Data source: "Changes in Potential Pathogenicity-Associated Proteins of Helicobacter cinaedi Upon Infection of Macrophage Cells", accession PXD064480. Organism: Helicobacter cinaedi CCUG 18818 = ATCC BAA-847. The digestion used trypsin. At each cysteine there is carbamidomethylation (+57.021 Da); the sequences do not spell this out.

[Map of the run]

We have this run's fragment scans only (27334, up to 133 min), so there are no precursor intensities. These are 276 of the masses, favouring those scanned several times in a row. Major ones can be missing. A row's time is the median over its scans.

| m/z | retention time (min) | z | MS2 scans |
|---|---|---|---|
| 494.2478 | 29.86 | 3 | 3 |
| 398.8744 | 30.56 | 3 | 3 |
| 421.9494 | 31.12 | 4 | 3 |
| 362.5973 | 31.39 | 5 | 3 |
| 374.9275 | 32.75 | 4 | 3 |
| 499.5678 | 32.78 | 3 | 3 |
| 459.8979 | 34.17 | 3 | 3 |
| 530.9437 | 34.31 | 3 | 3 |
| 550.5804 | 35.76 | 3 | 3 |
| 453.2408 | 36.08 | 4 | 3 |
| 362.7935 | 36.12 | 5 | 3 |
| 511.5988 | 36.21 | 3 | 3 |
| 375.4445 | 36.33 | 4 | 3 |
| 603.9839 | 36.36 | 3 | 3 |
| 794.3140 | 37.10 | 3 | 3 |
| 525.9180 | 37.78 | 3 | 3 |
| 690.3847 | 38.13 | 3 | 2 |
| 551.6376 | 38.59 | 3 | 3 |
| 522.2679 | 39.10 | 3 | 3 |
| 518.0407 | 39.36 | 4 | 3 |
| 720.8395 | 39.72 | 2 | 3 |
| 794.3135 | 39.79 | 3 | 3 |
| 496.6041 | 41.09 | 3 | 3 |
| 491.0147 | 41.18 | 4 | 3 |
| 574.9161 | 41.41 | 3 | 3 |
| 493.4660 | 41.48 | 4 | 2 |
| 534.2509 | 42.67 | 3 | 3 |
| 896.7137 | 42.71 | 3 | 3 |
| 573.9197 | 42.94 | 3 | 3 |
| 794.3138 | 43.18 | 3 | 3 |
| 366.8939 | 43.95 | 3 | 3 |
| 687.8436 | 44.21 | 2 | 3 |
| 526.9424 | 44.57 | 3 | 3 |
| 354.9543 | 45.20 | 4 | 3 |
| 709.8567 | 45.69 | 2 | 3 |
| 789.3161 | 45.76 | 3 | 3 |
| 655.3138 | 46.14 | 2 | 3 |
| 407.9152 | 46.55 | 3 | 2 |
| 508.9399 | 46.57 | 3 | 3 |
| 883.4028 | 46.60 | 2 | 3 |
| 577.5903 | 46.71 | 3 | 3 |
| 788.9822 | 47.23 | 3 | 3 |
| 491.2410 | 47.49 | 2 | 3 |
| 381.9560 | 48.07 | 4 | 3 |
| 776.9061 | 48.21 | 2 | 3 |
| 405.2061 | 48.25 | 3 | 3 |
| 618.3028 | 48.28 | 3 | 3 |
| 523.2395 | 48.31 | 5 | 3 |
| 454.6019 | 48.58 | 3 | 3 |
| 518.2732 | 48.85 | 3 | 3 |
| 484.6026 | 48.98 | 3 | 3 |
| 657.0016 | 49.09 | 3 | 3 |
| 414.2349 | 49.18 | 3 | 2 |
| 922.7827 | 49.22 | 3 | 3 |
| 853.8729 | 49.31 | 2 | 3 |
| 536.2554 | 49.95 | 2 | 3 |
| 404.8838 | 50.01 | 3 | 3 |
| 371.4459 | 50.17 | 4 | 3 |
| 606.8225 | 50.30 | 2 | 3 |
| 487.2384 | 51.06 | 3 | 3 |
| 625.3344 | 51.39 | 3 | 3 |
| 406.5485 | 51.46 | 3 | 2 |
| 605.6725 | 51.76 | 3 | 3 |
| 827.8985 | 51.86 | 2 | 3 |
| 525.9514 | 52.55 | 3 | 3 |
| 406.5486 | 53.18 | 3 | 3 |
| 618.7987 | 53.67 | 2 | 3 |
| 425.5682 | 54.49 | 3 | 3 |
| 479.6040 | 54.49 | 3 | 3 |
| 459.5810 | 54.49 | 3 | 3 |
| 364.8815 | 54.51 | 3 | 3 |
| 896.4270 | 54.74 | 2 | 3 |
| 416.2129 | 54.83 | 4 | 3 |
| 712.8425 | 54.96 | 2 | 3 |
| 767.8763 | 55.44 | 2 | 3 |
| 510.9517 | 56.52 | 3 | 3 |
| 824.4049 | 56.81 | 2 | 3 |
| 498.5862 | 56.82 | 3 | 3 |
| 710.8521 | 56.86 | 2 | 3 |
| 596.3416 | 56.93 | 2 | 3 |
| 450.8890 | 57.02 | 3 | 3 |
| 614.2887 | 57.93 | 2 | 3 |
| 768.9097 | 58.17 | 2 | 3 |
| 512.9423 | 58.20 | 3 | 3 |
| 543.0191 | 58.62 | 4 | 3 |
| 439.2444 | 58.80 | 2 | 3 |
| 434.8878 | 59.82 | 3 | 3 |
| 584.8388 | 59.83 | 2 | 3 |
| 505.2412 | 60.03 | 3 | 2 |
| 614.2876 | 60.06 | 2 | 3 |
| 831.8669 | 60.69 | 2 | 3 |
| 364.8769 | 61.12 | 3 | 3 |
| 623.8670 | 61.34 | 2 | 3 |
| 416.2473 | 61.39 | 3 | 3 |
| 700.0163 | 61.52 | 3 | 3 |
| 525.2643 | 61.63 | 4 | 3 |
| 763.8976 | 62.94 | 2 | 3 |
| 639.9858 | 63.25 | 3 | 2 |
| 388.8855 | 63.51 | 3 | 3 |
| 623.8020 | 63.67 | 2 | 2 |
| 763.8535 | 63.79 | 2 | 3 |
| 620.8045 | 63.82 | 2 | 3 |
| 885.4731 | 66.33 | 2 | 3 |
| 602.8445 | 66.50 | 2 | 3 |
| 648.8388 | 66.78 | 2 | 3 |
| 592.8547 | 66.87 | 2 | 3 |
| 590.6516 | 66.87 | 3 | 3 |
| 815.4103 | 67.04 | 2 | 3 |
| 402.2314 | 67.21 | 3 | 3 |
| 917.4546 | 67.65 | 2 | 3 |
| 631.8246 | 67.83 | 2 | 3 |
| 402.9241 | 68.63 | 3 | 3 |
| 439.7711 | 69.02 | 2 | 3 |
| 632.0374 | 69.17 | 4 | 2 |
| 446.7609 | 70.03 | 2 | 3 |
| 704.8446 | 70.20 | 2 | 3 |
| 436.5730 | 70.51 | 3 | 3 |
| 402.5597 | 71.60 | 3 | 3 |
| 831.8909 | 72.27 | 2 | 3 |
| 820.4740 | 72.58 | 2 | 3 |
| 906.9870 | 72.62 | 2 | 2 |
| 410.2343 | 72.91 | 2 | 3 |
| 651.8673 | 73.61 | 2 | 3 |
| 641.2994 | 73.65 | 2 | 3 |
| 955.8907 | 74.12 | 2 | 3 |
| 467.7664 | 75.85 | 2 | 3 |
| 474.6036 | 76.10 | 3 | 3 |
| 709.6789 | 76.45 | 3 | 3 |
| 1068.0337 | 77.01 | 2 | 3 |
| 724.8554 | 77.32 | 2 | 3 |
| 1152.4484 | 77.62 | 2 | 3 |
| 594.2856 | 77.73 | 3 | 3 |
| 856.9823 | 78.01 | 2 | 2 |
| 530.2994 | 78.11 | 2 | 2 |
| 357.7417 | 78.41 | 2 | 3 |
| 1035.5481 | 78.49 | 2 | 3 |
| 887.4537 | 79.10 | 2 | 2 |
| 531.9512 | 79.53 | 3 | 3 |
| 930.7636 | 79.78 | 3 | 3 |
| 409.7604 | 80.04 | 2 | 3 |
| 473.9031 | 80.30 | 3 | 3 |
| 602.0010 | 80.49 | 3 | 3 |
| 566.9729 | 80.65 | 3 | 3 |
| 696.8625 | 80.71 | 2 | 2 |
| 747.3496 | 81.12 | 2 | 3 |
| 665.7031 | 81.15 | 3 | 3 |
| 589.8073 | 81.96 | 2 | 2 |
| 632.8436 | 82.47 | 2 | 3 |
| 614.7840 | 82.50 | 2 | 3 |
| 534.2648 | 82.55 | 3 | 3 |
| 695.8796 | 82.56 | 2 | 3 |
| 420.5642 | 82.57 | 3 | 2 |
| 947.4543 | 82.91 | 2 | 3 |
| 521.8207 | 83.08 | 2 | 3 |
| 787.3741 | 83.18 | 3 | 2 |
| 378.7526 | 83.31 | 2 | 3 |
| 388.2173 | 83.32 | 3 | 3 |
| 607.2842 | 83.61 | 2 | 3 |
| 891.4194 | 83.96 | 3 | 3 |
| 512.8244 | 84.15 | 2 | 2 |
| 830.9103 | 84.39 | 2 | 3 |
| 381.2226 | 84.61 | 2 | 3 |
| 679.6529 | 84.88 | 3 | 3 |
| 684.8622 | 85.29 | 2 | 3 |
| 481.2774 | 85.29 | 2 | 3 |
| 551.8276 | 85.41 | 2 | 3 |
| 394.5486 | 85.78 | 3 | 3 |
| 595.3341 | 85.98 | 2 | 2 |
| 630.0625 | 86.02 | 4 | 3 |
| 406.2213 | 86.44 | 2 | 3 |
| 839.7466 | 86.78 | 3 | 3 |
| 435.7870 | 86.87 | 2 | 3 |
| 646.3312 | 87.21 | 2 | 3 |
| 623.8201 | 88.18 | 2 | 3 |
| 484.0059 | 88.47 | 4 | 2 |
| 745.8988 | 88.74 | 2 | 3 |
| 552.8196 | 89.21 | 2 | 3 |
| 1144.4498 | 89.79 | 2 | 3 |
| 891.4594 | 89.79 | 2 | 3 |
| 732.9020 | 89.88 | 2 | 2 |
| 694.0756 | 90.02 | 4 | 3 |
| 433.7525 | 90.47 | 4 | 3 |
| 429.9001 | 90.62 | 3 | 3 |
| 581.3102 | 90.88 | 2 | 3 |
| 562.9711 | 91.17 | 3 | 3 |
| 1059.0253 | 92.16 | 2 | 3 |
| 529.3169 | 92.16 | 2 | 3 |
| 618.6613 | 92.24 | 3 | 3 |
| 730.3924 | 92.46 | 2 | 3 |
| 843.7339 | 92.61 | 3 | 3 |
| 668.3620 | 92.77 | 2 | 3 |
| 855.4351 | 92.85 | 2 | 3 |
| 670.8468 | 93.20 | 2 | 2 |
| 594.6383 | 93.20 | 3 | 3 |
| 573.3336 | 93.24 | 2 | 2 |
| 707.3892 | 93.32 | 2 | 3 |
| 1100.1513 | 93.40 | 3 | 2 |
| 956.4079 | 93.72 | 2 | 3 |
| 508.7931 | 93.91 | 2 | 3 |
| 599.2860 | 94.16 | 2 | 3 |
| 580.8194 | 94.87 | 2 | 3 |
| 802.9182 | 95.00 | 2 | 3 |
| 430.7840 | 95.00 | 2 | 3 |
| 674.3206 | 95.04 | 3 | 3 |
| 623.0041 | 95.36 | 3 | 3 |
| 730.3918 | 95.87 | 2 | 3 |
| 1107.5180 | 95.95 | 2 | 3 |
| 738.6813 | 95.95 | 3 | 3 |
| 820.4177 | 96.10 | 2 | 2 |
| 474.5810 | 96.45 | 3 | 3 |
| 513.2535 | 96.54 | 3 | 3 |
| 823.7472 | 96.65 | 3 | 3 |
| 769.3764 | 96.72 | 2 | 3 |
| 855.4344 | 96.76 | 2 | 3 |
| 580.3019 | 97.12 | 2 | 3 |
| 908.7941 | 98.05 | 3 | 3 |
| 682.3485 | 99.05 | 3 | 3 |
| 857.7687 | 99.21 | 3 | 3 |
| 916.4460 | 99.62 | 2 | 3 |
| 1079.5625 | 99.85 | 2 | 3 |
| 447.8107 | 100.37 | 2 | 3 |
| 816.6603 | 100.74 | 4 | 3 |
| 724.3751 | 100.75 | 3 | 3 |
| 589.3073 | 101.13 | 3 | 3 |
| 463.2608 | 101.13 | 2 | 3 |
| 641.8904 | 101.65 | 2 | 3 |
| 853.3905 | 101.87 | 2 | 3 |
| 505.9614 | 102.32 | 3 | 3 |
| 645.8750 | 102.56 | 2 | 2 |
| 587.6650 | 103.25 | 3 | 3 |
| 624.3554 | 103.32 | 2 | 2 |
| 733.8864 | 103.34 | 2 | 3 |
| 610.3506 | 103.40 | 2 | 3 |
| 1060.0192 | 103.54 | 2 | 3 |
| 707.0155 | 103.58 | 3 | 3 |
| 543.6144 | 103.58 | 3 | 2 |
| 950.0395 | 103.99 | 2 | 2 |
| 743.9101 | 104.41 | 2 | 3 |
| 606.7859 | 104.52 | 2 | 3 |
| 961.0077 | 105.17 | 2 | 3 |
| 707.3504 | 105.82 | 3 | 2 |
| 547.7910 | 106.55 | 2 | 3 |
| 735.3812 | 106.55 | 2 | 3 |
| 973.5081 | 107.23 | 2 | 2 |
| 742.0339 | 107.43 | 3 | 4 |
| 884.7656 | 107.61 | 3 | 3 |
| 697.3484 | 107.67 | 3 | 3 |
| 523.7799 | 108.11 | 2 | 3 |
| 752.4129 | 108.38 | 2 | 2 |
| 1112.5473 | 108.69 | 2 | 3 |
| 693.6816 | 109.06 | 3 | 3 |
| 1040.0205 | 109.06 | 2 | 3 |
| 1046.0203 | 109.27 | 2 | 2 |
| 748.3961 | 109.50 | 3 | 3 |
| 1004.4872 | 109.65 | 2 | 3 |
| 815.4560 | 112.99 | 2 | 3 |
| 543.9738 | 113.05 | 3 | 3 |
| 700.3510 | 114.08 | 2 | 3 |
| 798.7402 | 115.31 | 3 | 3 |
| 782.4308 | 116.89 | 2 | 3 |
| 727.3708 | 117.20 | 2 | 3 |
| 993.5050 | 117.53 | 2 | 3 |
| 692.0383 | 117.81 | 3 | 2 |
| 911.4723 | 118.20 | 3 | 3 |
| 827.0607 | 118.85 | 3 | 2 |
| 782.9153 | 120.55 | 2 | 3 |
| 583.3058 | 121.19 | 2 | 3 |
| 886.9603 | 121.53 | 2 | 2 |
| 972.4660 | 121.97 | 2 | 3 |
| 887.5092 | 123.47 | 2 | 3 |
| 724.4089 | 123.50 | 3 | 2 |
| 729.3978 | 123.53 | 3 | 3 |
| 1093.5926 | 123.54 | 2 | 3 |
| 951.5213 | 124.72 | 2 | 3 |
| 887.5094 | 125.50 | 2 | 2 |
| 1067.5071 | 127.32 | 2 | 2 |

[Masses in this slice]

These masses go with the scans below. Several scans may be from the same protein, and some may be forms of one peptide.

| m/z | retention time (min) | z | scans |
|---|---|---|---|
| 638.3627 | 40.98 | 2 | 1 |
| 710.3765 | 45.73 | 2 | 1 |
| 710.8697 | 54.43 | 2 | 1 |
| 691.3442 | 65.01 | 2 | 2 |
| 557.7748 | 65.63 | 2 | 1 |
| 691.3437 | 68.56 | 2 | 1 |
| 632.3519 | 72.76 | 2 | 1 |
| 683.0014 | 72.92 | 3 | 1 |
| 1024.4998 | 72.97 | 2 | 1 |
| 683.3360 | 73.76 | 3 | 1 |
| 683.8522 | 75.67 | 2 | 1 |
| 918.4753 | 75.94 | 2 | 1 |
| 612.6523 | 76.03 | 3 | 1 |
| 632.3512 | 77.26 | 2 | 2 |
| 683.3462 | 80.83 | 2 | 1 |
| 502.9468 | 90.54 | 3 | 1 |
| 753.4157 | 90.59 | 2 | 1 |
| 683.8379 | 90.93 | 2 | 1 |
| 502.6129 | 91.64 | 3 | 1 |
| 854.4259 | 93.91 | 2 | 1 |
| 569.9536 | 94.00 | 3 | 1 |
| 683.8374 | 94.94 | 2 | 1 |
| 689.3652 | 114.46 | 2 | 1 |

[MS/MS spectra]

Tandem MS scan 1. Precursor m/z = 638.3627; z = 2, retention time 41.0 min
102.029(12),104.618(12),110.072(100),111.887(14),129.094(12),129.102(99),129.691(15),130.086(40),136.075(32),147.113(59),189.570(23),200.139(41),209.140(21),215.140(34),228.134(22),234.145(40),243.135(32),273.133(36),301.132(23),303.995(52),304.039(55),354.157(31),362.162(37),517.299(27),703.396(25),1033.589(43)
Annotated peaks: 147.113 (y1), 234.145 (y2), 703.396 (y6), 1033.589 (y9), 517.299 (y9²⁺), 243.135 (b2), 129.102 (y1-H2O), 130.086 (y1-NH3), 215.140 (a2)
First choice: IETTKENILSK (highly likely, 85%)

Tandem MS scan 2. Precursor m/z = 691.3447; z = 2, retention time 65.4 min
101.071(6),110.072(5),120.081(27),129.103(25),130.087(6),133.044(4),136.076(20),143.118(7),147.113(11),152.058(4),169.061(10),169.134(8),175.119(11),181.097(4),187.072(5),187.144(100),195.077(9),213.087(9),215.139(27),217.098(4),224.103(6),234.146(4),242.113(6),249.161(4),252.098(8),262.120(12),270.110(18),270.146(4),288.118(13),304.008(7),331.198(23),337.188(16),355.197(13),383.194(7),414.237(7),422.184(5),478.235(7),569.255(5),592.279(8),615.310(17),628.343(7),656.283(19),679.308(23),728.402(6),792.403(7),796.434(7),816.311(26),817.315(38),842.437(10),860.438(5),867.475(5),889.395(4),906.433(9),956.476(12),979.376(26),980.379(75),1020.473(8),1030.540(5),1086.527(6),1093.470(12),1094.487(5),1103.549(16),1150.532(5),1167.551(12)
Annotated peaks: 147.113 (y1), 234.146 (y2), 331.198 (y3), 478.235 (y4), 592.279 (y5), 679.308 (y6), 792.403 (y7), 906.433 (y8), 1020.473 (y9), 1167.551 (y10), 215.139 (b2), 129.103 (y1-H2O), 130.087 (y1-NH3), 414.237 (y4-CH4SO), 615.310 (y6-CH4SO), 842.437 (y8-CH4SO), 956.476 (y9-CH4SO), 1103.549 (y10-CH4SO), 1150.532 (y10-NH3), 187.144 (a2), 120.081 (imm. F)
First choice: TIFNNLSNM(ox)PSK (almost certain, 99%)
Apparently also in the isolation window: EGTIYCSFCSR, charge 2, m/z 690.29; its peaks: 175.119 (y1), 187.072 (b2), 288.118 (b3), 422.184 (y3), 569.255 (y4), 656.283 (y5), 816.311 (y6), 979.376 (y7)

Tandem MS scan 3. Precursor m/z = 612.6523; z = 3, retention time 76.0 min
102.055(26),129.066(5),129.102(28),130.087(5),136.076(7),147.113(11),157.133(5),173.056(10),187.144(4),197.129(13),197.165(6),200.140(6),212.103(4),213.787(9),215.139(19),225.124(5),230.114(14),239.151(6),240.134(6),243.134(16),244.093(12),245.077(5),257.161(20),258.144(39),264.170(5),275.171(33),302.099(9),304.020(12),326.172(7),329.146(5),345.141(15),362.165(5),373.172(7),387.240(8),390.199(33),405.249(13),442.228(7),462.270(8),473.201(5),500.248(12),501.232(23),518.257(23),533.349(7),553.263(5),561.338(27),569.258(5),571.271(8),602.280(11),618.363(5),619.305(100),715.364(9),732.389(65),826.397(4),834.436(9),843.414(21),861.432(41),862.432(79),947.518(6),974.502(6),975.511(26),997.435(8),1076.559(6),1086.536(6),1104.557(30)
Annotated peaks: 147.113 (y1), 275.171 (y2), 390.199 (y3), 518.257 (y4), 619.305 (y5), 732.389 (y6), 861.432 (y7), 405.249 (b3), 462.270 (b4), 561.338 (b5), 618.363 (b6), 862.432 (b8), 975.511 (b9), 1104.557 (b10), 129.102 (y1-H2O), 130.087 (y1-NH3), 257.161 (y2-H2O), 258.144 (y2-NH3), 373.172 (y3-NH3), 500.248 (y4-H2O), 501.232 (y4-NH3), 602.280 (y5-NH3), 843.414 (y7-H2O), 387.240 (b3-H2O), 264.170 (a2), 533.349 (a5), 834.436 (a8), 947.518 (a9), 1076.559 (a10), 173.056 (int. GD), 187.144 (int. IT-CO), 197.129 (int. IT-H2O), 212.103 (int. TQ-H2O), 215.139 (int. IT), 225.124 (int. EL-H2O), 230.114 (int. TQ), 243.134 (int. EL), 244.093 (int. QD), 245.077 (int. DE), 302.099 (int. GDE), 329.146 (int. GVGD), 345.141 (int. TQD), 473.201 (int. TQDQ), 102.055 (imm. E), 136.076 (imm. Y)
First choice: KYLGVGDELEITQDQK (almost certain, 99%)

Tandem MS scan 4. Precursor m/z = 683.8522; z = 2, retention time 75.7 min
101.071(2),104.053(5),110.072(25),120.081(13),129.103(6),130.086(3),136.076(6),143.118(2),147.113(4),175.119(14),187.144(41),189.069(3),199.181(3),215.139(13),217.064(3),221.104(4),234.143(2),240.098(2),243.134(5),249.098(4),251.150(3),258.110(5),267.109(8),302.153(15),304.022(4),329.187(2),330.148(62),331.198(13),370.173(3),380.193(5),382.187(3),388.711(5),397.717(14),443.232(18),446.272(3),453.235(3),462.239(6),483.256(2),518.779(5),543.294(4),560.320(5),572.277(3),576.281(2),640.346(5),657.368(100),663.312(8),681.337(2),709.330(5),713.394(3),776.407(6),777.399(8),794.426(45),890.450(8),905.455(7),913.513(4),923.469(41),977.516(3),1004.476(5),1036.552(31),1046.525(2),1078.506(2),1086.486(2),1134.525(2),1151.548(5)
Annotated peaks: 147.113 (y1), 234.143 (y2), 331.198 (y3), 462.239 (y4), 576.281 (y5), 663.312 (y6), 890.450 (y8), 1004.476 (y9), 1151.548 (y10), 215.139 (b2), 129.103 (y1-H2O), 130.086 (y1-NH3), 380.193 (y7-NH3²⁺), 1134.525 (y10-NH3), 572.277 (b5-H2O), 187.144 (a2), 104.053 (imm. M), 120.081 (imm. F)
First choice: TIFNNLSNMPSK via the M+1 peak (highly likely, 90%)

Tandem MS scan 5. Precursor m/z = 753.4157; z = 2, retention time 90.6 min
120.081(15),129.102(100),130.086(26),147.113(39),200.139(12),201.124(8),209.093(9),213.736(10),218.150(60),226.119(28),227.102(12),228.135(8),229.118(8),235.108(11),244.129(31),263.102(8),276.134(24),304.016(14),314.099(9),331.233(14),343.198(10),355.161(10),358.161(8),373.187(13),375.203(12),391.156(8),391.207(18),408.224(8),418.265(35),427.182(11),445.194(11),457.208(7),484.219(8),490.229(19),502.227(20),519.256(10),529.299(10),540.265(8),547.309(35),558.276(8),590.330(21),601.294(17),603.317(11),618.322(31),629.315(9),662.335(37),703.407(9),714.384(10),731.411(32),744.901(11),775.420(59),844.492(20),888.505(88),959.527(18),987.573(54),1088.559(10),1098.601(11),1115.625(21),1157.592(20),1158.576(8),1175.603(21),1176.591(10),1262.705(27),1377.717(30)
Annotated peaks: 147.113 (y1), 218.150 (y2), 331.233 (y3), 418.265 (y4), 547.309 (y5), 662.335 (y6), 775.420 (y7), 888.505 (y8), 987.573 (y9), 1115.625 (y10), 1262.705 (y11), 1377.717 (y12), 244.129 (b2), 519.256 (b4), 618.322 (b5), 731.411 (b6), 844.492 (b7), 959.527 (b8), 1088.559 (b9), 1175.603 (b10), 129.102 (y1-H2O), 130.086 (y1-NH3), 200.139 (y2-H2O), 201.124 (y2-NH3), 529.299 (y5-H2O), 1098.601 (y10-NH3), 226.119 (b2-H2O), 227.102 (b2-NH3), 373.187 (b3-H2O), 502.227 (b4-NH3), 601.294 (b5-NH3), 714.384 (b6-NH3), 1157.592 (b10-H2O), 1158.576 (b10-NH3), 590.330 (a5), 744.901 (precursor-NH3²⁺), 228.135 (int. QV), 229.118 (int. LD), 235.108 (int. DF-CO), 263.102 (int. DF), 276.134 (int. FQ), 358.161 (int. LDE), 375.203 (int. FQV), 445.194 (int. LDES), 490.229 (int. DFQV), 120.081 (imm. F)
First choice: KDFQVILDESLAK (almost certain, 99%)

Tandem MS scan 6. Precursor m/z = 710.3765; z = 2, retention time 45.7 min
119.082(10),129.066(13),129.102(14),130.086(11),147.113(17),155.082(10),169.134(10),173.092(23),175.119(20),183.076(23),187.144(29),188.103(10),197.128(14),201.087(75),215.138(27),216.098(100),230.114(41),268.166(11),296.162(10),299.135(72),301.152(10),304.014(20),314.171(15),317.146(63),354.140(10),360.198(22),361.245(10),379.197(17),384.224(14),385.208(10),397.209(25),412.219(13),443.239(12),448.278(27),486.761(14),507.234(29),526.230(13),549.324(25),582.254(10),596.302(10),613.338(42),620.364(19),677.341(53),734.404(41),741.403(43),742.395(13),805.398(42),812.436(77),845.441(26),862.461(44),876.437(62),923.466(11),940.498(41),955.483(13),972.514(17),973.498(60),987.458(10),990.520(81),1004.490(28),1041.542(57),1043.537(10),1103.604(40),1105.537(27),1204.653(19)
Annotated peaks: 147.113 (y1), 361.245 (y3), 448.278 (y4), 549.324 (y5), 620.364 (y6), 734.404 (y7), 862.461 (y8), 990.520 (y9), 1103.604 (y10), 1204.653 (y11), 216.098 (b2), 317.146 (b3), 129.102 (y1-H2O), 130.086 (y1-NH3), 845.441 (y8-NH3), 972.514 (y9-H2O), 973.498 (y9-NH3), 486.761 (y9-H2O²⁺), 299.135 (b3-H2O), 412.219 (b4-H2O), 188.103 (a2)
First choice: TNTIQQNATSTLK (almost certain, 99%)
Apparently also in the isolation window: EAITQAQGIM(ox)GQR, charge 2, m/z 709.86; its peaks: 175.119 (y1), 201.087 (b2), 314.171 (b3), 360.198 (y3), 507.234 (y4), 677.341 (y6), 805.398 (y7), 876.437 (y8), 1004.490 (y9), 1105.537 (y10)

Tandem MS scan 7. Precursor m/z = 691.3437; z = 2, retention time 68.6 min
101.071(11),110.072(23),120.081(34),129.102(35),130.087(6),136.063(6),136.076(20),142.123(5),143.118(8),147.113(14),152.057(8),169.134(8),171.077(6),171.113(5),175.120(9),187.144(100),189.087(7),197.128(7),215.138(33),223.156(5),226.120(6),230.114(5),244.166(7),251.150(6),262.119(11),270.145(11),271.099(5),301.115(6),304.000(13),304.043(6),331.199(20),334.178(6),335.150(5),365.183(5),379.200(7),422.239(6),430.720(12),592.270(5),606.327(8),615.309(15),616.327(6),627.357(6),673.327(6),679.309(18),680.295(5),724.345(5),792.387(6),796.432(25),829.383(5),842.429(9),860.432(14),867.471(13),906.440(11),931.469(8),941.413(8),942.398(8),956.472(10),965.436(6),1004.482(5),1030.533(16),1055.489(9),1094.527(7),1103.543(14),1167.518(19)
The same precursor as scan 2, but 3 min later. Recurring here: that scan's b2, y1, y3, y5, y6, y7 and y8.
Annotated peaks: 147.113 (y1), 331.199 (y3), 592.270 (y5), 679.309 (y6), 792.387 (y7), 906.440 (y8), 215.138 (b2), 129.102 (y1-H2O), 130.087 (y1-NH3), 615.309 (y6-CH4SO), 956.472 (y9-CH4SO), 1103.543 (y10-CH4SO), 197.128 (b2-H2O), 187.144 (a2), 120.081 (imm. F)
First choice: TIFNNLSNM(ox)PSK (almost certain, 99%)

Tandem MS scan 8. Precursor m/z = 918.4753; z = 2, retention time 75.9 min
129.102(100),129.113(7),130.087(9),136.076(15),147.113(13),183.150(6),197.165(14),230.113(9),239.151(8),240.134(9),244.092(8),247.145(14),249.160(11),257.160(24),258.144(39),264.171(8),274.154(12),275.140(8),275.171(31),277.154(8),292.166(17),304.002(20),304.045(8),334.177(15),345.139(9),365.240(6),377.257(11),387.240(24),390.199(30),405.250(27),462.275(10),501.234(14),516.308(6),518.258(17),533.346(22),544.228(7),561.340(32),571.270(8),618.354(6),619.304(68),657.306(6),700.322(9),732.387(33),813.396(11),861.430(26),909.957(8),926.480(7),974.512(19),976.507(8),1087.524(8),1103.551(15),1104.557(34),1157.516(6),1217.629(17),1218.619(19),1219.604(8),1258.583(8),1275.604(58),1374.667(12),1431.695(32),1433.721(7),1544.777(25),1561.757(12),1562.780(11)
Same neutral mass as scan 3, in a different charge state and at about the same time. Shared peaks include that scan's b10, y1, y2, y3, y4, y5, y6 and y7.
Annotated peaks: 147.113 (y1), 275.171 (y2), 390.199 (y3), 518.258 (y4), 619.304 (y5), 732.387 (y6), 861.430 (y7), 974.512 (y8), 1103.551 (y9), 1275.604 (y11), 1374.667 (y12), 1431.695 (y13), 1544.777 (y14), 292.166 (b2), 405.250 (b3), 462.275 (b4), 561.340 (b5), 618.354 (b6), 1104.557 (b10), 1217.629 (b11), 1561.757 (b14), 129.102 (y1-H2O), 130.087 (y1-NH3), 257.160 (y2-H2O), 258.144 (y2-NH3), 501.234 (y4-NH3), 1258.583 (y11-NH3), 274.154 (b2-H2O), 275.140 (b2-NH3), 387.240 (b3-H2O), 1087.524 (b10-NH3), 264.171 (a2), 377.257 (a3), 533.346 (a5), 909.957 (precursor-NH3²⁺), 230.113 (int. TQ), 244.092 (int. QD), 249.160 (int. YL-CO), 277.154 (int. YL), 334.177 (int. YLG), 345.139 (int. TQD), 136.076 (imm. Y)
First choice: KYLGVGDELEITQDQK (almost certain, 99%)

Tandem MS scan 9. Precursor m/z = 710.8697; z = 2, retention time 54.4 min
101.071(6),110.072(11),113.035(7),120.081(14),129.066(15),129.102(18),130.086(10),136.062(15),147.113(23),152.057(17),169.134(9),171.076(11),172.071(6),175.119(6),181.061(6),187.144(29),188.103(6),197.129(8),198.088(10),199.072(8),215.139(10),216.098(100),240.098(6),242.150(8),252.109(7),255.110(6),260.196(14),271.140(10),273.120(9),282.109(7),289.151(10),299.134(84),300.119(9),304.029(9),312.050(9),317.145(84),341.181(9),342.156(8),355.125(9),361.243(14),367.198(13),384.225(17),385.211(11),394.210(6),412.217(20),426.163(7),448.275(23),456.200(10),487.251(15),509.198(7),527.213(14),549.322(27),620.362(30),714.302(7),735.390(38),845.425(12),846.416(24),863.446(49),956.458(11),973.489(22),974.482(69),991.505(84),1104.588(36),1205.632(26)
Relative to scan 6, this peptide measures about 0.99 Da heavier. Shared peaks include scan 6's b2, b3, y1, y3, y4, y5 and y6. Moved by the same mass: that scan's y7 to 735.390, y8 to 863.446, y9 to 991.505, y10 to 1104.588, y11 to 1205.632.
Annotated peaks: 147.113 (y1), 260.196 (y2), 361.243 (y3), 448.275 (y4), 549.322 (y5), 620.362 (y6), 735.390 (y7), 863.446 (y8), 991.505 (y9), 1104.588 (y10), 1205.632 (y11), 216.098 (b2), 317.145 (b3), 129.102 (y1-H2O), 130.086 (y1-NH3), 846.416 (y8-NH3), 973.489 (y9-H2O), 974.482 (y9-NH3), 487.251 (y9-H2O²⁺), 198.088 (b2-H2O), 199.072 (b2-NH3), 299.134 (b3-H2O), 300.119 (b3-NH3), 412.217 (b4-H2O), 188.103 (a2), 289.151 (a3), 187.144 (int. TI-CO), 197.129 (int. TI-H2O), 215.139 (int. TI), 242.150 (int. IQ), 101.071 (imm. Q)
First choice: TNTIQQN(deam)ATSTLK (almost certain, 99%)

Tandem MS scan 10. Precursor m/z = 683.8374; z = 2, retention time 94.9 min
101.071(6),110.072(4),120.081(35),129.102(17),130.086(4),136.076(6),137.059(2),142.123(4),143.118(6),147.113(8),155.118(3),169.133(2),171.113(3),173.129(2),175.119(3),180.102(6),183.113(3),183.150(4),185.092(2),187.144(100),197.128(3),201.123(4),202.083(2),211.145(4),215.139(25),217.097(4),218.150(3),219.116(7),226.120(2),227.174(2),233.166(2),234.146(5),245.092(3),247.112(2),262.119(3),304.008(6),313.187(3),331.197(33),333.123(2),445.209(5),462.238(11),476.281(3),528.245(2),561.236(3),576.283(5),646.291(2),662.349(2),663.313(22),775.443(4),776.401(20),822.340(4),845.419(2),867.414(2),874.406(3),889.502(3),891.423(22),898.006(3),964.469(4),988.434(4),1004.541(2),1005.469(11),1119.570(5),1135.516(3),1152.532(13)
Relative to scan 7, the neutral mass is about 15.01 Da lighter. Recurring here: that scan's b2, y1 and y3. Shifted by that mass: scan 7's y8 to 891.423.
Annotated peaks: 147.113 (y1), 234.146 (y2), 331.197 (y3), 462.238 (y4), 576.283 (y5), 663.313 (y6), 776.401 (y7), 891.423 (y8), 1005.469 (y9), 1152.532 (y10), 215.139 (b2), 129.102 (y1-H2O), 130.086 (y1-NH3), 313.187 (y3-H2O), 445.209 (y4-NH3), 646.291 (y6-NH3), 874.406 (y8-NH3), 988.434 (y9-NH3), 1135.516 (y10-NH3), 197.128 (b2-H2O), 187.144 (a2), 173.129 (int. LS-CO), 183.113 (int. LS-H2O), 185.092 (int. PS), 201.123 (int. LS), 202.083 (int. SN), 262.119 (int. FN), 333.123 (int. SNM), 120.081 (imm. F)
First choice: TIFNN(deam)LSNMPSK (almost certain, 99%)

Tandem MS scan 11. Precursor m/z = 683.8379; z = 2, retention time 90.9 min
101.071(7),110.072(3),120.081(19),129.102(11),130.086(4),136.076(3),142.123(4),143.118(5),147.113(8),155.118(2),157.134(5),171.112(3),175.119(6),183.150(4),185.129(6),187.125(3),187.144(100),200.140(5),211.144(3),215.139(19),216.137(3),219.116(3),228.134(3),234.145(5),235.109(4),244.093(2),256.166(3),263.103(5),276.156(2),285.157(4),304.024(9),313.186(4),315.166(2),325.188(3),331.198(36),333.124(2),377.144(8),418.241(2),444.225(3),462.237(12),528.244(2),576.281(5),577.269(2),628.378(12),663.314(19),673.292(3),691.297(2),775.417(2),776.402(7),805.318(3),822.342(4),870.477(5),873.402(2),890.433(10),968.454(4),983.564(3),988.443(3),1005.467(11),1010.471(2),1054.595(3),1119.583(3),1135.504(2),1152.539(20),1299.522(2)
The same precursor as scan 10, but 4 min earlier. A modification may sit on another residue here, which would move the fragments between the two sites. Shared peaks include scan 10's y2, y3, y4, y5, y6, y7, y9 and y10.
Annotated peaks: 147.113 (y1), 234.145 (y2), 331.198 (y3), 462.237 (y4), 576.281 (y5), 663.314 (y6), 776.402 (y7), 890.433 (y8), 1005.467 (y9), 1152.539 (y10), 215.139 (b2), 129.102 (y1-H2O), 130.086 (y1-NH3), 216.137 (y2-H2O), 313.186 (y3-H2O), 444.225 (y4-H2O), 988.443 (y9-NH3), 1135.504 (y10-NH3), 187.144 (a2), 200.140 (int. NL-CO), 228.134 (int. NL), 235.109 (int. FN(deam)-CO), 263.103 (int. FN(deam)), 315.166 (int. NLS), 333.124 (int. SNM), 377.144 (int. FN(deam)N), 120.081 (imm. F)
First choice: TIFN(deam)NLSNMPSK (highly likely, 95%) or TIFNN(deam)LSNMPSK (less likely, 5%)

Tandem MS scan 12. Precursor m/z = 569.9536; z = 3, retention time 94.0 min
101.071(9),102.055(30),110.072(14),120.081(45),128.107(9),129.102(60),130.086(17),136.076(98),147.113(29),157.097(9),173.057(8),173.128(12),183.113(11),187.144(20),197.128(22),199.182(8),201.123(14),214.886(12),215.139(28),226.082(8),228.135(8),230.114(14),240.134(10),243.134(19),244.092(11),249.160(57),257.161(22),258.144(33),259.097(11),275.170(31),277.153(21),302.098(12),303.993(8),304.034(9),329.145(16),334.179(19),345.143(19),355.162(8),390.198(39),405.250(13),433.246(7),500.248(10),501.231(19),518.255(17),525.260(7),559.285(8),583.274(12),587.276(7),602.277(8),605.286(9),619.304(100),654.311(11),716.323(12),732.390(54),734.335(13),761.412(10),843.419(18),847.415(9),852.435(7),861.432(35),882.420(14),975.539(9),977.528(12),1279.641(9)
Relative to scan 3, the neutral mass is about 128.10 Da lighter. Shared peaks include scan 3's y1, y2, y3, y4, y5, y6 and y7. Shifted by that mass: scan 3's b3 to 277.153 (b2 here), b4 to 334.179 (b3 here), b5 to 433.246 (b4 here), b8 to 734.335 (b7 here), b9 to 847.415 (b8 here).
Annotated peaks: 147.113 (y1), 275.170 (y2), 390.198 (y3), 518.255 (y4), 619.304 (y5), 732.390 (y6), 861.432 (y7), 277.153 (b2), 334.179 (b3), 433.246 (b4), 605.286 (b6), 734.335 (b7), 847.415 (b8), 129.102 (y1-H2O), 130.086 (y1-NH3), 257.161 (y2-H2O), 258.144 (y2-NH3), 500.248 (y4-H2O), 501.231 (y4-NH3), 602.277 (y5-NH3), 843.419 (y7-H2O), 587.276 (b6-H2O), 716.323 (b7-H2O), 249.160 (a2), 405.250 (a4), 157.097 (int. GV), 173.057 (int. GD), 187.144 (int. IT-CO), 197.128 (int. IT-H2O), 215.139 (int. IT), 230.114 (int. TQ), 243.134 (int. EL), 244.092 (int. QD), 302.098 (int. GDE), 329.145 (int. GVGD), 345.143 (int. TQD), 101.071 (imm. Q), 102.055 (imm. E), 136.076 (imm. Y)
First choice: YLGVGDELEITQDQK (almost certain, 99%)

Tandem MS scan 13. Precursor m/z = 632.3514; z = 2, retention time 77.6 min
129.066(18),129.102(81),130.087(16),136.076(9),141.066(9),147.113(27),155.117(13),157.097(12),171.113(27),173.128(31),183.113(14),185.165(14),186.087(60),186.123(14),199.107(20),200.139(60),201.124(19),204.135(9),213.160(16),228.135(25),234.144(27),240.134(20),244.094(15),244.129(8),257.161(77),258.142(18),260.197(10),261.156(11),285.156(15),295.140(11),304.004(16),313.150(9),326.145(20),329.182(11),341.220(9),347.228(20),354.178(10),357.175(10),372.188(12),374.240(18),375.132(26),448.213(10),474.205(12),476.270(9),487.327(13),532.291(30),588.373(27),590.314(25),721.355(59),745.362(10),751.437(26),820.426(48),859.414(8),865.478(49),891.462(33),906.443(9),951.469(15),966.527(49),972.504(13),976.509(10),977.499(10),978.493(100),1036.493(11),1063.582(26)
Annotated peaks: 147.113 (y1), 260.197 (y2), 374.240 (y3), 487.327 (y4), 588.373 (y5), 751.437 (y6), 865.478 (y7), 966.527 (y8), 1063.582 (y9), 532.291 (y9²⁺), 201.124 (b2), 129.102 (y1-H2O), 130.087 (y1-NH3), 183.113 (b2-H2O), 173.128 (a2), 295.140 (int. PTN-H2O), 313.150 (int. PTN), 329.182 (int. TLN), 341.220 (int. LNI), 136.076 (imm. Y)
First choice: ISPTNYTLNIK (almost certain, 99%)
Apparently also in the isolation window: AGGVSAVMNEISK, charge 2, m/z 631.83; its peaks: 129.066 (b2), 186.087 (b3), 234.144 (y2), 285.156 (b4), 347.228 (y3), 372.188 (b5), 476.270 (y4), 590.314 (y5), 721.355 (y6), 820.426 (y7), 891.462 (y8), 978.493 (y9)

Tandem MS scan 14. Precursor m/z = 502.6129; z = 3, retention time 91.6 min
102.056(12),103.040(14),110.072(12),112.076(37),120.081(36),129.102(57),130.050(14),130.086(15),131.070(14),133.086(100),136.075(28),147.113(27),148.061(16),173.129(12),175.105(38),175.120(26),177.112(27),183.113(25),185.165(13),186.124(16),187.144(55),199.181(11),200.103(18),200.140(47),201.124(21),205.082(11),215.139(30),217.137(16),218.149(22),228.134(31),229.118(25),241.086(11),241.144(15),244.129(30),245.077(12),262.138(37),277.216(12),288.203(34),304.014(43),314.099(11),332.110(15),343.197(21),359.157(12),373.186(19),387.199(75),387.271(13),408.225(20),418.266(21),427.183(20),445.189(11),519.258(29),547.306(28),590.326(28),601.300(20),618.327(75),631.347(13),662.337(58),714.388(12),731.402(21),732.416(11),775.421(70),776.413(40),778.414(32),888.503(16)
The same neutral mass as scan 5, in a different charge state. Shared peaks include that scan's b6, y1, y2, y4, y5, y6, y7 and y8.
Annotated peaks: 147.113 (y1), 218.149 (y2), 418.266 (y4), 547.306 (y5), 662.337 (y6), 775.421 (y7), 888.503 (y8), 244.129 (b2), 519.258 (b4), 618.327 (b5), 731.402 (b6), 129.102 (y1-H2O), 130.086 (y1-NH3), 200.140 (y2-H2O), 201.124 (y2-NH3), 373.186 (b3-H2O), 601.300 (b5-NH3), 714.388 (b6-NH3), 590.326 (a5), 314.099 (int. DES-H2O), 332.110 (int. DES), 445.189 (int. LDES), 102.056 (imm. E), 120.081 (imm. F)
First choice: KDFQVILDESLAK (almost certain, 99%)

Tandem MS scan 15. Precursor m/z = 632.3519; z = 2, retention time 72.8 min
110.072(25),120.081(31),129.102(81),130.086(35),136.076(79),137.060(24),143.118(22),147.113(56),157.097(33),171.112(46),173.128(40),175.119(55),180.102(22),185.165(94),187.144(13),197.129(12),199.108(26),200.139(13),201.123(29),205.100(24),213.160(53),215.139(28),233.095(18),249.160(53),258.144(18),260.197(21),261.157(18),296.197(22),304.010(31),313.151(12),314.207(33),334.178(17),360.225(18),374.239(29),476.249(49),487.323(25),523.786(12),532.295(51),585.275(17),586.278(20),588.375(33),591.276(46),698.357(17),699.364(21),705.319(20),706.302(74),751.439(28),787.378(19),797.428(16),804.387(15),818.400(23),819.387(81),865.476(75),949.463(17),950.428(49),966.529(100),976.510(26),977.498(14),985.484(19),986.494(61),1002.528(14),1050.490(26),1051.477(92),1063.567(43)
The same precursor as scan 13, but 5 min earlier. Recurring here: that scan's y3, y4, y5, y6, y7, y8, y9 and y9²⁺.
Annotated peaks: 147.113 (y1), 260.197 (y2), 374.239 (y3), 487.323 (y4), 588.375 (y5), 751.439 (y6), 865.476 (y7), 966.529 (y8), 1063.567 (y9), 532.295 (y9²⁺), 201.123 (b2), 129.102 (y1-H2O), 130.086 (y1-NH3), 523.786 (y9-NH3²⁺), 986.494 (b9-H2O), 173.128 (a2), 313.151 (int. PTN), 136.076 (imm. Y)
First choice: ISPTNYTLNIK (almost certain, 99%)

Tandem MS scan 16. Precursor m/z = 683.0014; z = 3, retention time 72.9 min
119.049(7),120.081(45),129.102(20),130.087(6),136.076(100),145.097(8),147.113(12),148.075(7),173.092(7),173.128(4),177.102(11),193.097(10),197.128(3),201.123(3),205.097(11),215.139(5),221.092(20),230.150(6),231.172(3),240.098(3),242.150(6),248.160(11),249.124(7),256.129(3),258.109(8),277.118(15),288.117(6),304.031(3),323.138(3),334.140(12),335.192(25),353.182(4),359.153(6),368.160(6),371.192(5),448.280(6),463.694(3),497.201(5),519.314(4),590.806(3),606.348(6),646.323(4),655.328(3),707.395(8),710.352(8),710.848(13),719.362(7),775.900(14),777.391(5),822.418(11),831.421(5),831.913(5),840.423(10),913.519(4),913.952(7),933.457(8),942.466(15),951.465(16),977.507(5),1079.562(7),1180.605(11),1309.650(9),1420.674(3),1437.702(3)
Annotated peaks: 147.113 (y1), 248.160 (y2), 335.192 (y3), 448.280 (y4), 519.314 (y5), 606.348 (y6), 707.395 (y7), 822.418 (y8), 951.465 (y9), 1079.562 (y10), 1180.605 (y11), 590.806 (y11²⁺), 1309.650 (y12), 655.328 (y12²⁺), 1437.702 (y13), 719.362 (y13²⁺), 775.900 (y14²⁺), 840.423 (y15²⁺), 913.952 (y16²⁺), 942.466 (y17²⁺), 221.092 (b2), 368.160 (b3), 497.201 (b4), 129.102 (y1-H2O), 130.087 (y1-NH3), 230.150 (y2-H2O), 933.457 (y9-H2O), 646.323 (y12-H2O²⁺), 1420.674 (y13-NH3), 710.352 (y13-H2O²⁺), 710.848 (y13-NH3²⁺), 831.421 (y15-H2O²⁺), 831.913 (y15-NH3²⁺), 193.097 (a2), 173.128 (int. IS-CO), 177.102 (int. GF-CO), 201.123 (int. IS), 205.097 (int. GF), 240.098 (int. QE-H2O), 242.150 (int. IQ), 249.124 (int. FE-CO), 258.109 (int. QE), 277.118 (int. FE), 334.140 (int. GFE), 353.182 (int. EIQ-H2O), 371.192 (int. EIQ), 120.081 (imm. F), 136.076 (imm. Y)
First choice: YGFEIQETKEDTSAISTK (almost certain, 99%)

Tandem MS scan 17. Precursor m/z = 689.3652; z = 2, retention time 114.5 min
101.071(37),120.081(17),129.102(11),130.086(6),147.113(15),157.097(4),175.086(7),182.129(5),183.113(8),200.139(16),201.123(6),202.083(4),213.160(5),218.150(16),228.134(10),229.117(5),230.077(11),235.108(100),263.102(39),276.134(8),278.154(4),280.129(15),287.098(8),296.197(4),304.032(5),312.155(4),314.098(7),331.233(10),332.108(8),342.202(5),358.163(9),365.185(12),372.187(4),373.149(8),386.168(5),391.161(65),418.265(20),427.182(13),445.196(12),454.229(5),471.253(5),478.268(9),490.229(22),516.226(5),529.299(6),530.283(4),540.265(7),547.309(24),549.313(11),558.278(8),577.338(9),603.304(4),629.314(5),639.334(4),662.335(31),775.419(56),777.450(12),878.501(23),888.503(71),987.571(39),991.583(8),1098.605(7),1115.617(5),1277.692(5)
Compared with scan 5, this peptide measures about 128.10 Da lighter. Shared peaks include scan 5's y2, y3, y4, y5, y6, y7, y8 and y9. Moved by the same mass: scan 5's b4 to 391.161 (b3 here), b5 to 490.229 (b4 here).
Annotated peaks: 147.113 (y1), 218.150 (y2), 331.233 (y3), 418.265 (y4), 547.309 (y5), 662.335 (y6), 775.419 (y7), 888.503 (y8), 987.571 (y9), 263.102 (b2), 391.161 (b3), 490.229 (b4), 129.102 (y1-H2O), 130.086 (y1-NH3), 200.139 (y2-H2O), 201.123 (y2-NH3), 529.299 (y5-H2O), 530.283 (y5-NH3), 1098.605 (y10-NH3), 549.313 (y10-H2O²⁺), 373.149 (b3-H2O), 235.108 (a2), 213.160 (int. VI), 228.134 (int. QV), 229.117 (int. LD), 276.134 (int. FQ), 314.098 (int. DES-H2O), 332.108 (int. DES), 342.202 (int. ILD), 358.163 (int. LDE), 445.196 (int. LDES), 101.071 (imm. Q), 120.081 (imm. F)
First choice: DFQVILDESLAK (almost certain, 99%)

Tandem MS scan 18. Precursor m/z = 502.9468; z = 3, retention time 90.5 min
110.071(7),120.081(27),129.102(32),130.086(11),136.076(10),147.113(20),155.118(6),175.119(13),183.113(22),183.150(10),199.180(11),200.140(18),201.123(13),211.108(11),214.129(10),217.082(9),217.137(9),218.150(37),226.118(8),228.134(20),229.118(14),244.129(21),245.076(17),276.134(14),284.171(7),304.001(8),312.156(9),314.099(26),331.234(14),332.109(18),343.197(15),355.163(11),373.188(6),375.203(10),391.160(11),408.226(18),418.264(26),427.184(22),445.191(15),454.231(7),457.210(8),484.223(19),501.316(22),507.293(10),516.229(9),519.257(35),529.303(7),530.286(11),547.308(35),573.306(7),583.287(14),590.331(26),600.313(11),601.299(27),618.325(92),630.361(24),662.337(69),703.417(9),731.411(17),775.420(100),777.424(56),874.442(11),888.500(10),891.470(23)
Annotated peaks: 147.113 (y1), 218.150 (y2), 331.234 (y3), 418.264 (y4), 547.308 (y5), 662.337 (y6), 775.420 (y7), 888.500 (y8), 244.129 (b2), 519.257 (b4), 618.325 (b5), 731.411 (b6), 129.102 (y1-H2O), 130.086 (y1-NH3), 200.140 (y2-H2O), 201.123 (y2-NH3), 529.303 (y5-H2O), 530.286 (y5-NH3), 226.118 (b2-H2O), 373.188 (b3-H2O), 600.313 (b5-H2O), 601.299 (b5-NH3), 590.331 (a5), 703.417 (a6), 217.082 (int. ES), 228.134 (int. QV), 229.118 (int. LD), 245.076 (int. DE), 276.134 (int. FQ), 314.099 (int. DES-H2O), 332.109 (int. DES), 375.203 (int. FQV), 391.160 (int. DFQ), 445.191 (int. LDES), 120.081 (imm. F)
First choice: KDFQVILDESLAK via the M+1 peak (almost certain, 99%)

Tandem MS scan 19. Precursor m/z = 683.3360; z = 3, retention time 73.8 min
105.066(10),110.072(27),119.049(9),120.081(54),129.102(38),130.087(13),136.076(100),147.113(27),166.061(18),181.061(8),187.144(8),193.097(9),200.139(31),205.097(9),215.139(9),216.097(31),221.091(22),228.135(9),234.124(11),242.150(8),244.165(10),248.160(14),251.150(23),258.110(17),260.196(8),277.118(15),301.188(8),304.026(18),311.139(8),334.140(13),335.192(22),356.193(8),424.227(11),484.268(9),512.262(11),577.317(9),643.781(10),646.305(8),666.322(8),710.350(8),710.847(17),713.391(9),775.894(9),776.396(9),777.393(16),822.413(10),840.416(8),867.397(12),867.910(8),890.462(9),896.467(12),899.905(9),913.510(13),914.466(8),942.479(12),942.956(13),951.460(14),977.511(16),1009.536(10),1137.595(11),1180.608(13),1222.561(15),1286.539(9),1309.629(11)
Annotated peaks: 147.113 (y1), 248.160 (y2), 335.192 (y3), 822.413 (y8), 951.460 (y9), 1180.608 (y11), 1309.629 (y12), 775.894 (y14²⁺), 840.416 (y15²⁺), 942.479 (y17²⁺), 221.091 (b2), 867.397 (b7), 129.102 (y1-H2O), 130.087 (y1-NH3), 710.350 (y13-H2O²⁺), 710.847 (y13-NH3²⁺), 193.097 (a2), 334.140 (int. GFE), 120.081 (imm. F), 136.076 (imm. Y), 776.396 (y14²⁺+i)
First choice: YGFEIQETKEDTSAISTK via the M+1 peak (almost certain, 99%)

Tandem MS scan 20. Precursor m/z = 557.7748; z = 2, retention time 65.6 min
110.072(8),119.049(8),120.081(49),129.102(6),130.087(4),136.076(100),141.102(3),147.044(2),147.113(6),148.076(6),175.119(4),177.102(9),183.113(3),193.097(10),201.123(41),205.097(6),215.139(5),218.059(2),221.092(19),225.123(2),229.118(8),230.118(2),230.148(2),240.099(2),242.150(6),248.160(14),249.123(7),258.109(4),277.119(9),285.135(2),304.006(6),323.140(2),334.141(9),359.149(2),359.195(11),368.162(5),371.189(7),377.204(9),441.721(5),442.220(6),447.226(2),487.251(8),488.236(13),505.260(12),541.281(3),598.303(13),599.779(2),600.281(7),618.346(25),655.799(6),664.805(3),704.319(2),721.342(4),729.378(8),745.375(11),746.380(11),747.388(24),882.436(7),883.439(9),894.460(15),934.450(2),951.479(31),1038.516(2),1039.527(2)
Against scan 16, this peptide measures about 932.45 Da lighter. Shared peaks include scan 16's b2, b3, y1 and y2. Moved by the same mass: scan 16's y12 to 377.204 (y3 here), y13 to 505.260 (y4 here).
Annotated peaks: 147.113 (y1), 248.160 (y2), 377.204 (y3), 505.260 (y4), 618.346 (y5), 747.388 (y6), 894.460 (y7), 951.479 (y8), 221.092 (b2), 368.162 (b3), 129.102 (y1-H2O), 130.087 (y1-NH3), 230.148 (y2-H2O), 359.195 (y3-H2O), 487.251 (y4-H2O), 488.236 (y4-NH3), 729.378 (y6-H2O), 934.450 (y8-NH3), 193.097 (a2), 177.102 (int. GF-CO), 205.097 (int. GF), 240.099 (int. QE-H2O), 242.150 (int. IQ), 249.123 (int. FE-CO), 258.109 (int. QE), 277.119 (int. FE), 334.141 (int. GFE), 447.226 (int. GFEI), 120.081 (imm. F), 136.076 (imm. Y)
First choice: YGFEIQETK (almost certain, 99%)
Apparently also in the isolation window: DLLECGVHFGHQTR, charge 3, m/z 556.94; its peaks: 175.119 (y1), 229.118 (b2), 541.281 (y4), 598.303 (y5), 745.375 (y6), 882.436 (y7)

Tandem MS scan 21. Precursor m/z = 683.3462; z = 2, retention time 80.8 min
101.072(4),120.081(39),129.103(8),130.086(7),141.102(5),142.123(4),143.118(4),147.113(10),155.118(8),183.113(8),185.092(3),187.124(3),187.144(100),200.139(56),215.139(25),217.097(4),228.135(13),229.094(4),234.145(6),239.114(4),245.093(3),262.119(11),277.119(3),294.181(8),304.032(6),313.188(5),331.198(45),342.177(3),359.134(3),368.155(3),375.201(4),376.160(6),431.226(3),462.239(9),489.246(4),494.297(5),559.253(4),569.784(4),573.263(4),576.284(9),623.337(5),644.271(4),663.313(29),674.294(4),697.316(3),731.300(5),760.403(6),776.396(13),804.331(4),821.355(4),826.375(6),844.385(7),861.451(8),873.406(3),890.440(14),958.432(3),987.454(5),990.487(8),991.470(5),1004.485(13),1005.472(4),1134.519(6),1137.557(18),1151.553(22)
Relative to scan 10, the neutral mass is about 0.98 Da lighter. Shared peaks include scan 10's b2, y1, y2, y3, y4, y5, y6 and y7. Shifted by that mass: scan 10's y8 to 890.440, y9 to 1004.485, y10 to 1151.553.
Annotated peaks: 147.113 (y1), 234.145 (y2), 331.198 (y3), 462.239 (y4), 576.284 (y5), 663.313 (y6), 776.396 (y7), 890.440 (y8), 1004.485 (y9), 1151.553 (y10), 215.139 (b2), 129.103 (y1-H2O), 130.086 (y1-NH3), 313.188 (y3-H2O), 559.253 (y5-NH3), 987.454 (y9-NH3), 1134.519 (y10-NH3), 573.263 (b5-NH3), 187.144 (a2), 185.092 (int. PS), 200.139 (int. NL-CO), 228.135 (int. NL), 229.094 (int. NN), 262.119 (int. FN), 342.177 (int. NNL), 375.201 (int. IFN), 376.160 (int. FNN), 489.246 (int. IFNN), 120.081 (imm. F)
First choice: TIFNNLSNMPSK (almost certain, 99%)

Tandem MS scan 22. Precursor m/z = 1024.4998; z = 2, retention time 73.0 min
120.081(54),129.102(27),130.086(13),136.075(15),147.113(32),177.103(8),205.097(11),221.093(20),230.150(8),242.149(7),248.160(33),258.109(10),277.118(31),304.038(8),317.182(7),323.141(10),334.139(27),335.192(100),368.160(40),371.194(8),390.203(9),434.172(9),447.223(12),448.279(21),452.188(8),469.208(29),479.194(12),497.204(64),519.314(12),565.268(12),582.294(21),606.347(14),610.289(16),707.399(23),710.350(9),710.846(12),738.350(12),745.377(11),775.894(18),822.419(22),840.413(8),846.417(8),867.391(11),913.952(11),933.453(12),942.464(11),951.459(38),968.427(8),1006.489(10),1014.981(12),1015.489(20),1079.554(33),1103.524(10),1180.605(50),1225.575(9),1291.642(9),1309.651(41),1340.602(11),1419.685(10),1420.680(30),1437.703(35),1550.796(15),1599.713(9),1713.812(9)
Annotated peaks: 147.113 (y1), 248.160 (y2), 335.192 (y3), 448.279 (y4), 519.314 (y5), 606.347 (y6), 707.399 (y7), 822.419 (y8), 951.459 (y9), 1079.554 (y10), 1180.605 (y11), 1309.651 (y12), 1437.703 (y13), 1550.796 (y14), 775.894 (y14²⁺), 840.413 (y15²⁺), 913.952 (y16²⁺), 942.464 (y17²⁺), 221.093 (b2), 368.160 (b3), 497.204 (b4), 610.289 (b5), 738.350 (b6), 867.391 (b7), 968.427 (b8), 1225.575 (b10), 1340.602 (b11), 1599.713 (b14), 129.102 (y1-H2O), 130.086 (y1-NH3), 230.150 (y2-H2O), 317.182 (y3-H2O), 933.453 (y9-H2O), 582.294 (y11-NH3²⁺), 1291.642 (y12-H2O), 1419.685 (y13-H2O), 1420.680 (y13-NH3), 710.350 (y13-H2O²⁺), 710.846 (y13-NH3²⁺), 479.194 (b4-H2O), 469.208 (a4), 1014.981 (precursor-H2O²⁺), 1015.489 (precursor-NH3²⁺), 177.103 (int. GF-CO), 205.097 (int. GF), 242.149 (int. IQ), 258.109 (int. QE), 277.118 (int. FE), 334.139 (int. GFE), 371.194 (int. EIQ), 390.203 (int. FEI), 447.223 (int. GFEI), 120.081 (imm. F), 136.075 (imm. Y)
First choice: YGFEIQETKEDTSAISTK via the M+1 peak (almost certain, 99%)

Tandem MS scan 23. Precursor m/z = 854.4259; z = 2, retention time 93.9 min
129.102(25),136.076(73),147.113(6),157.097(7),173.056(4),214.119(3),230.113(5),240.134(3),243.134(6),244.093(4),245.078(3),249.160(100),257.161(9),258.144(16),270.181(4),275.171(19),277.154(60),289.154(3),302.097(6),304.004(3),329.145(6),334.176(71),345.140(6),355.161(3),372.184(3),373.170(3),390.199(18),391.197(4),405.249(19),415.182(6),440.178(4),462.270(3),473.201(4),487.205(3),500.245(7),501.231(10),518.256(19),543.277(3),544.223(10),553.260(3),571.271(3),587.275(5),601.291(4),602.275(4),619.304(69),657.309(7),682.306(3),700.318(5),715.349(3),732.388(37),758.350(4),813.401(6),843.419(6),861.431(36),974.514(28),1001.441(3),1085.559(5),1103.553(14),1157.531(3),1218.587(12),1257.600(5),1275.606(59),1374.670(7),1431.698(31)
Same neutral mass as scan 12, at another charge and at about the same time. Shared peaks include that scan's b3, y1, y2, y3, y4, y5, y6 and y7.
Annotated peaks: 147.113 (y1), 275.171 (y2), 390.199 (y3), 518.256 (y4), 619.304 (y5), 732.388 (y6), 861.431 (y7), 974.514 (y8), 1103.553 (y9), 1218.587 (y10), 1275.606 (y11), 1374.670 (y12), 1431.698 (y13), 277.154 (b2), 334.176 (b3), 129.102 (y1-H2O), 257.161 (y2-H2O), 258.144 (y2-NH3), 372.184 (y3-H2O), 373.170 (y3-NH3), 500.245 (y4-H2O), 501.231 (y4-NH3), 601.291 (y5-H2O), 602.275 (y5-NH3), 843.419 (y7-H2O), 543.277 (y9-H2O²⁺), 1257.600 (y11-H2O), 249.160 (a2), 157.097 (int. GV), 173.056 (int. GD), 214.119 (int. GVG), 230.113 (int. TQ), 243.134 (int. EL), 244.093 (int. QD), 245.078 (int. DE), 270.181 (int. LGV), 302.097 (int. GDE), 329.145 (int. GVGD), 345.140 (int. TQD), 415.182 (int. GDEL), 473.201 (int. TQDQ), 487.205 (int. DELE), 136.076 (imm. Y)
First choice: YLGVGDELEITQDQK (almost certain, 99%)

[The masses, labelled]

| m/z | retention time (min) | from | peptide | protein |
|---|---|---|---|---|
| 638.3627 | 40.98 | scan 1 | IETTKENILSK | Lipoprotein (A0AAI8MNW7) |
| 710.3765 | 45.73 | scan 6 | TNTIQQNATSTLK | Lipoprotein (A0AAI8MNW7) |
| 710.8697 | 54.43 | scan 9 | TNTIQQN(deam)ATSTLK | Lipoprotein (A0AAI8MNW7) |
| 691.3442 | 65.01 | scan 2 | TIFNNLSNM(ox)PSK | Lipoprotein (A0AAI8MNW7) |
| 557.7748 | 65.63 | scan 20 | YGFEIQETK | Lipoprotein (A0AAI8MNW7) |
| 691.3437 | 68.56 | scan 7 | TIFNNLSNM(ox)PSK | Lipoprotein (A0AAI8MNW7) |
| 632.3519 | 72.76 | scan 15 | ISPTNYTLNIK | Lipoprotein (A0AAI8MNW7) |
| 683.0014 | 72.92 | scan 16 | YGFEIQETKEDTSAISTK | Lipoprotein (A0AAI8MNW7) |
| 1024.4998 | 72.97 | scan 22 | YGFEIQETKEDTSAISTK via the M+1 peak | Lipoprotein (A0AAI8MNW7) |
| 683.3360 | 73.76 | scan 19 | YGFEIQETKEDTSAISTK via the M+1 peak | Lipoprotein (A0AAI8MNW7) |
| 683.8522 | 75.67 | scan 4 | TIFNNLSNMPSK via the M+1 peak | Lipoprotein (A0AAI8MNW7) |
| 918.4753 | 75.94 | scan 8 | KYLGVGDELEITQDQK | Lipoprotein (A0AAI8MNW7) |
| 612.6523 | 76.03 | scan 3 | KYLGVGDELEITQDQK | Lipoprotein (A0AAI8MNW7) |
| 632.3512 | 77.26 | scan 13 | ISPTNYTLNIK | Lipoprotein (A0AAI8MNW7) |
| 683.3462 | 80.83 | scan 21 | TIFNNLSNMPSK | Lipoprotein (A0AAI8MNW7) |
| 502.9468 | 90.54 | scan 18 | KDFQVILDESLAK via the M+1 peak | Lipoprotein (A0AAI8MNW7) |
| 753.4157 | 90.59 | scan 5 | KDFQVILDESLAK | Lipoprotein (A0AAI8MNW7) |
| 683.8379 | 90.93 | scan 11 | TIFN(deam)NLSNMPSK (site uncertain) | Lipoprotein (A0AAI8MNW7) |
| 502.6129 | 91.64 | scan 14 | KDFQVILDESLAK | Lipoprotein (A0AAI8MNW7) |
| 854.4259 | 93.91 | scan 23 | YLGVGDELEITQDQK | Lipoprotein (A0AAI8MNW7) |
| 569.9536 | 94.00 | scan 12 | YLGVGDELEITQDQK | Lipoprotein (A0AAI8MNW7) |
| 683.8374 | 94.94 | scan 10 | TIFNN(deam)LSNMPSK | Lipoprotein (A0AAI8MNW7) |
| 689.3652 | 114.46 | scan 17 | DFQVILDESLAK | Lipoprotein (A0AAI8MNW7) |

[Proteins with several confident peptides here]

- Scans 1, 2, 3, 4, 5, 6, 7, 8, 9, 10, 11, 12, 13, 14, 15, 16, 17, 18, 19, 20, 21, 22 and 23: 10 peptides of Lipoprotein (HCBAA847_1967, A0AAI8MNW7). These scans cover residues 54-77, 87-115, 132-144, 149-164 and 174-185 of its 185 residues.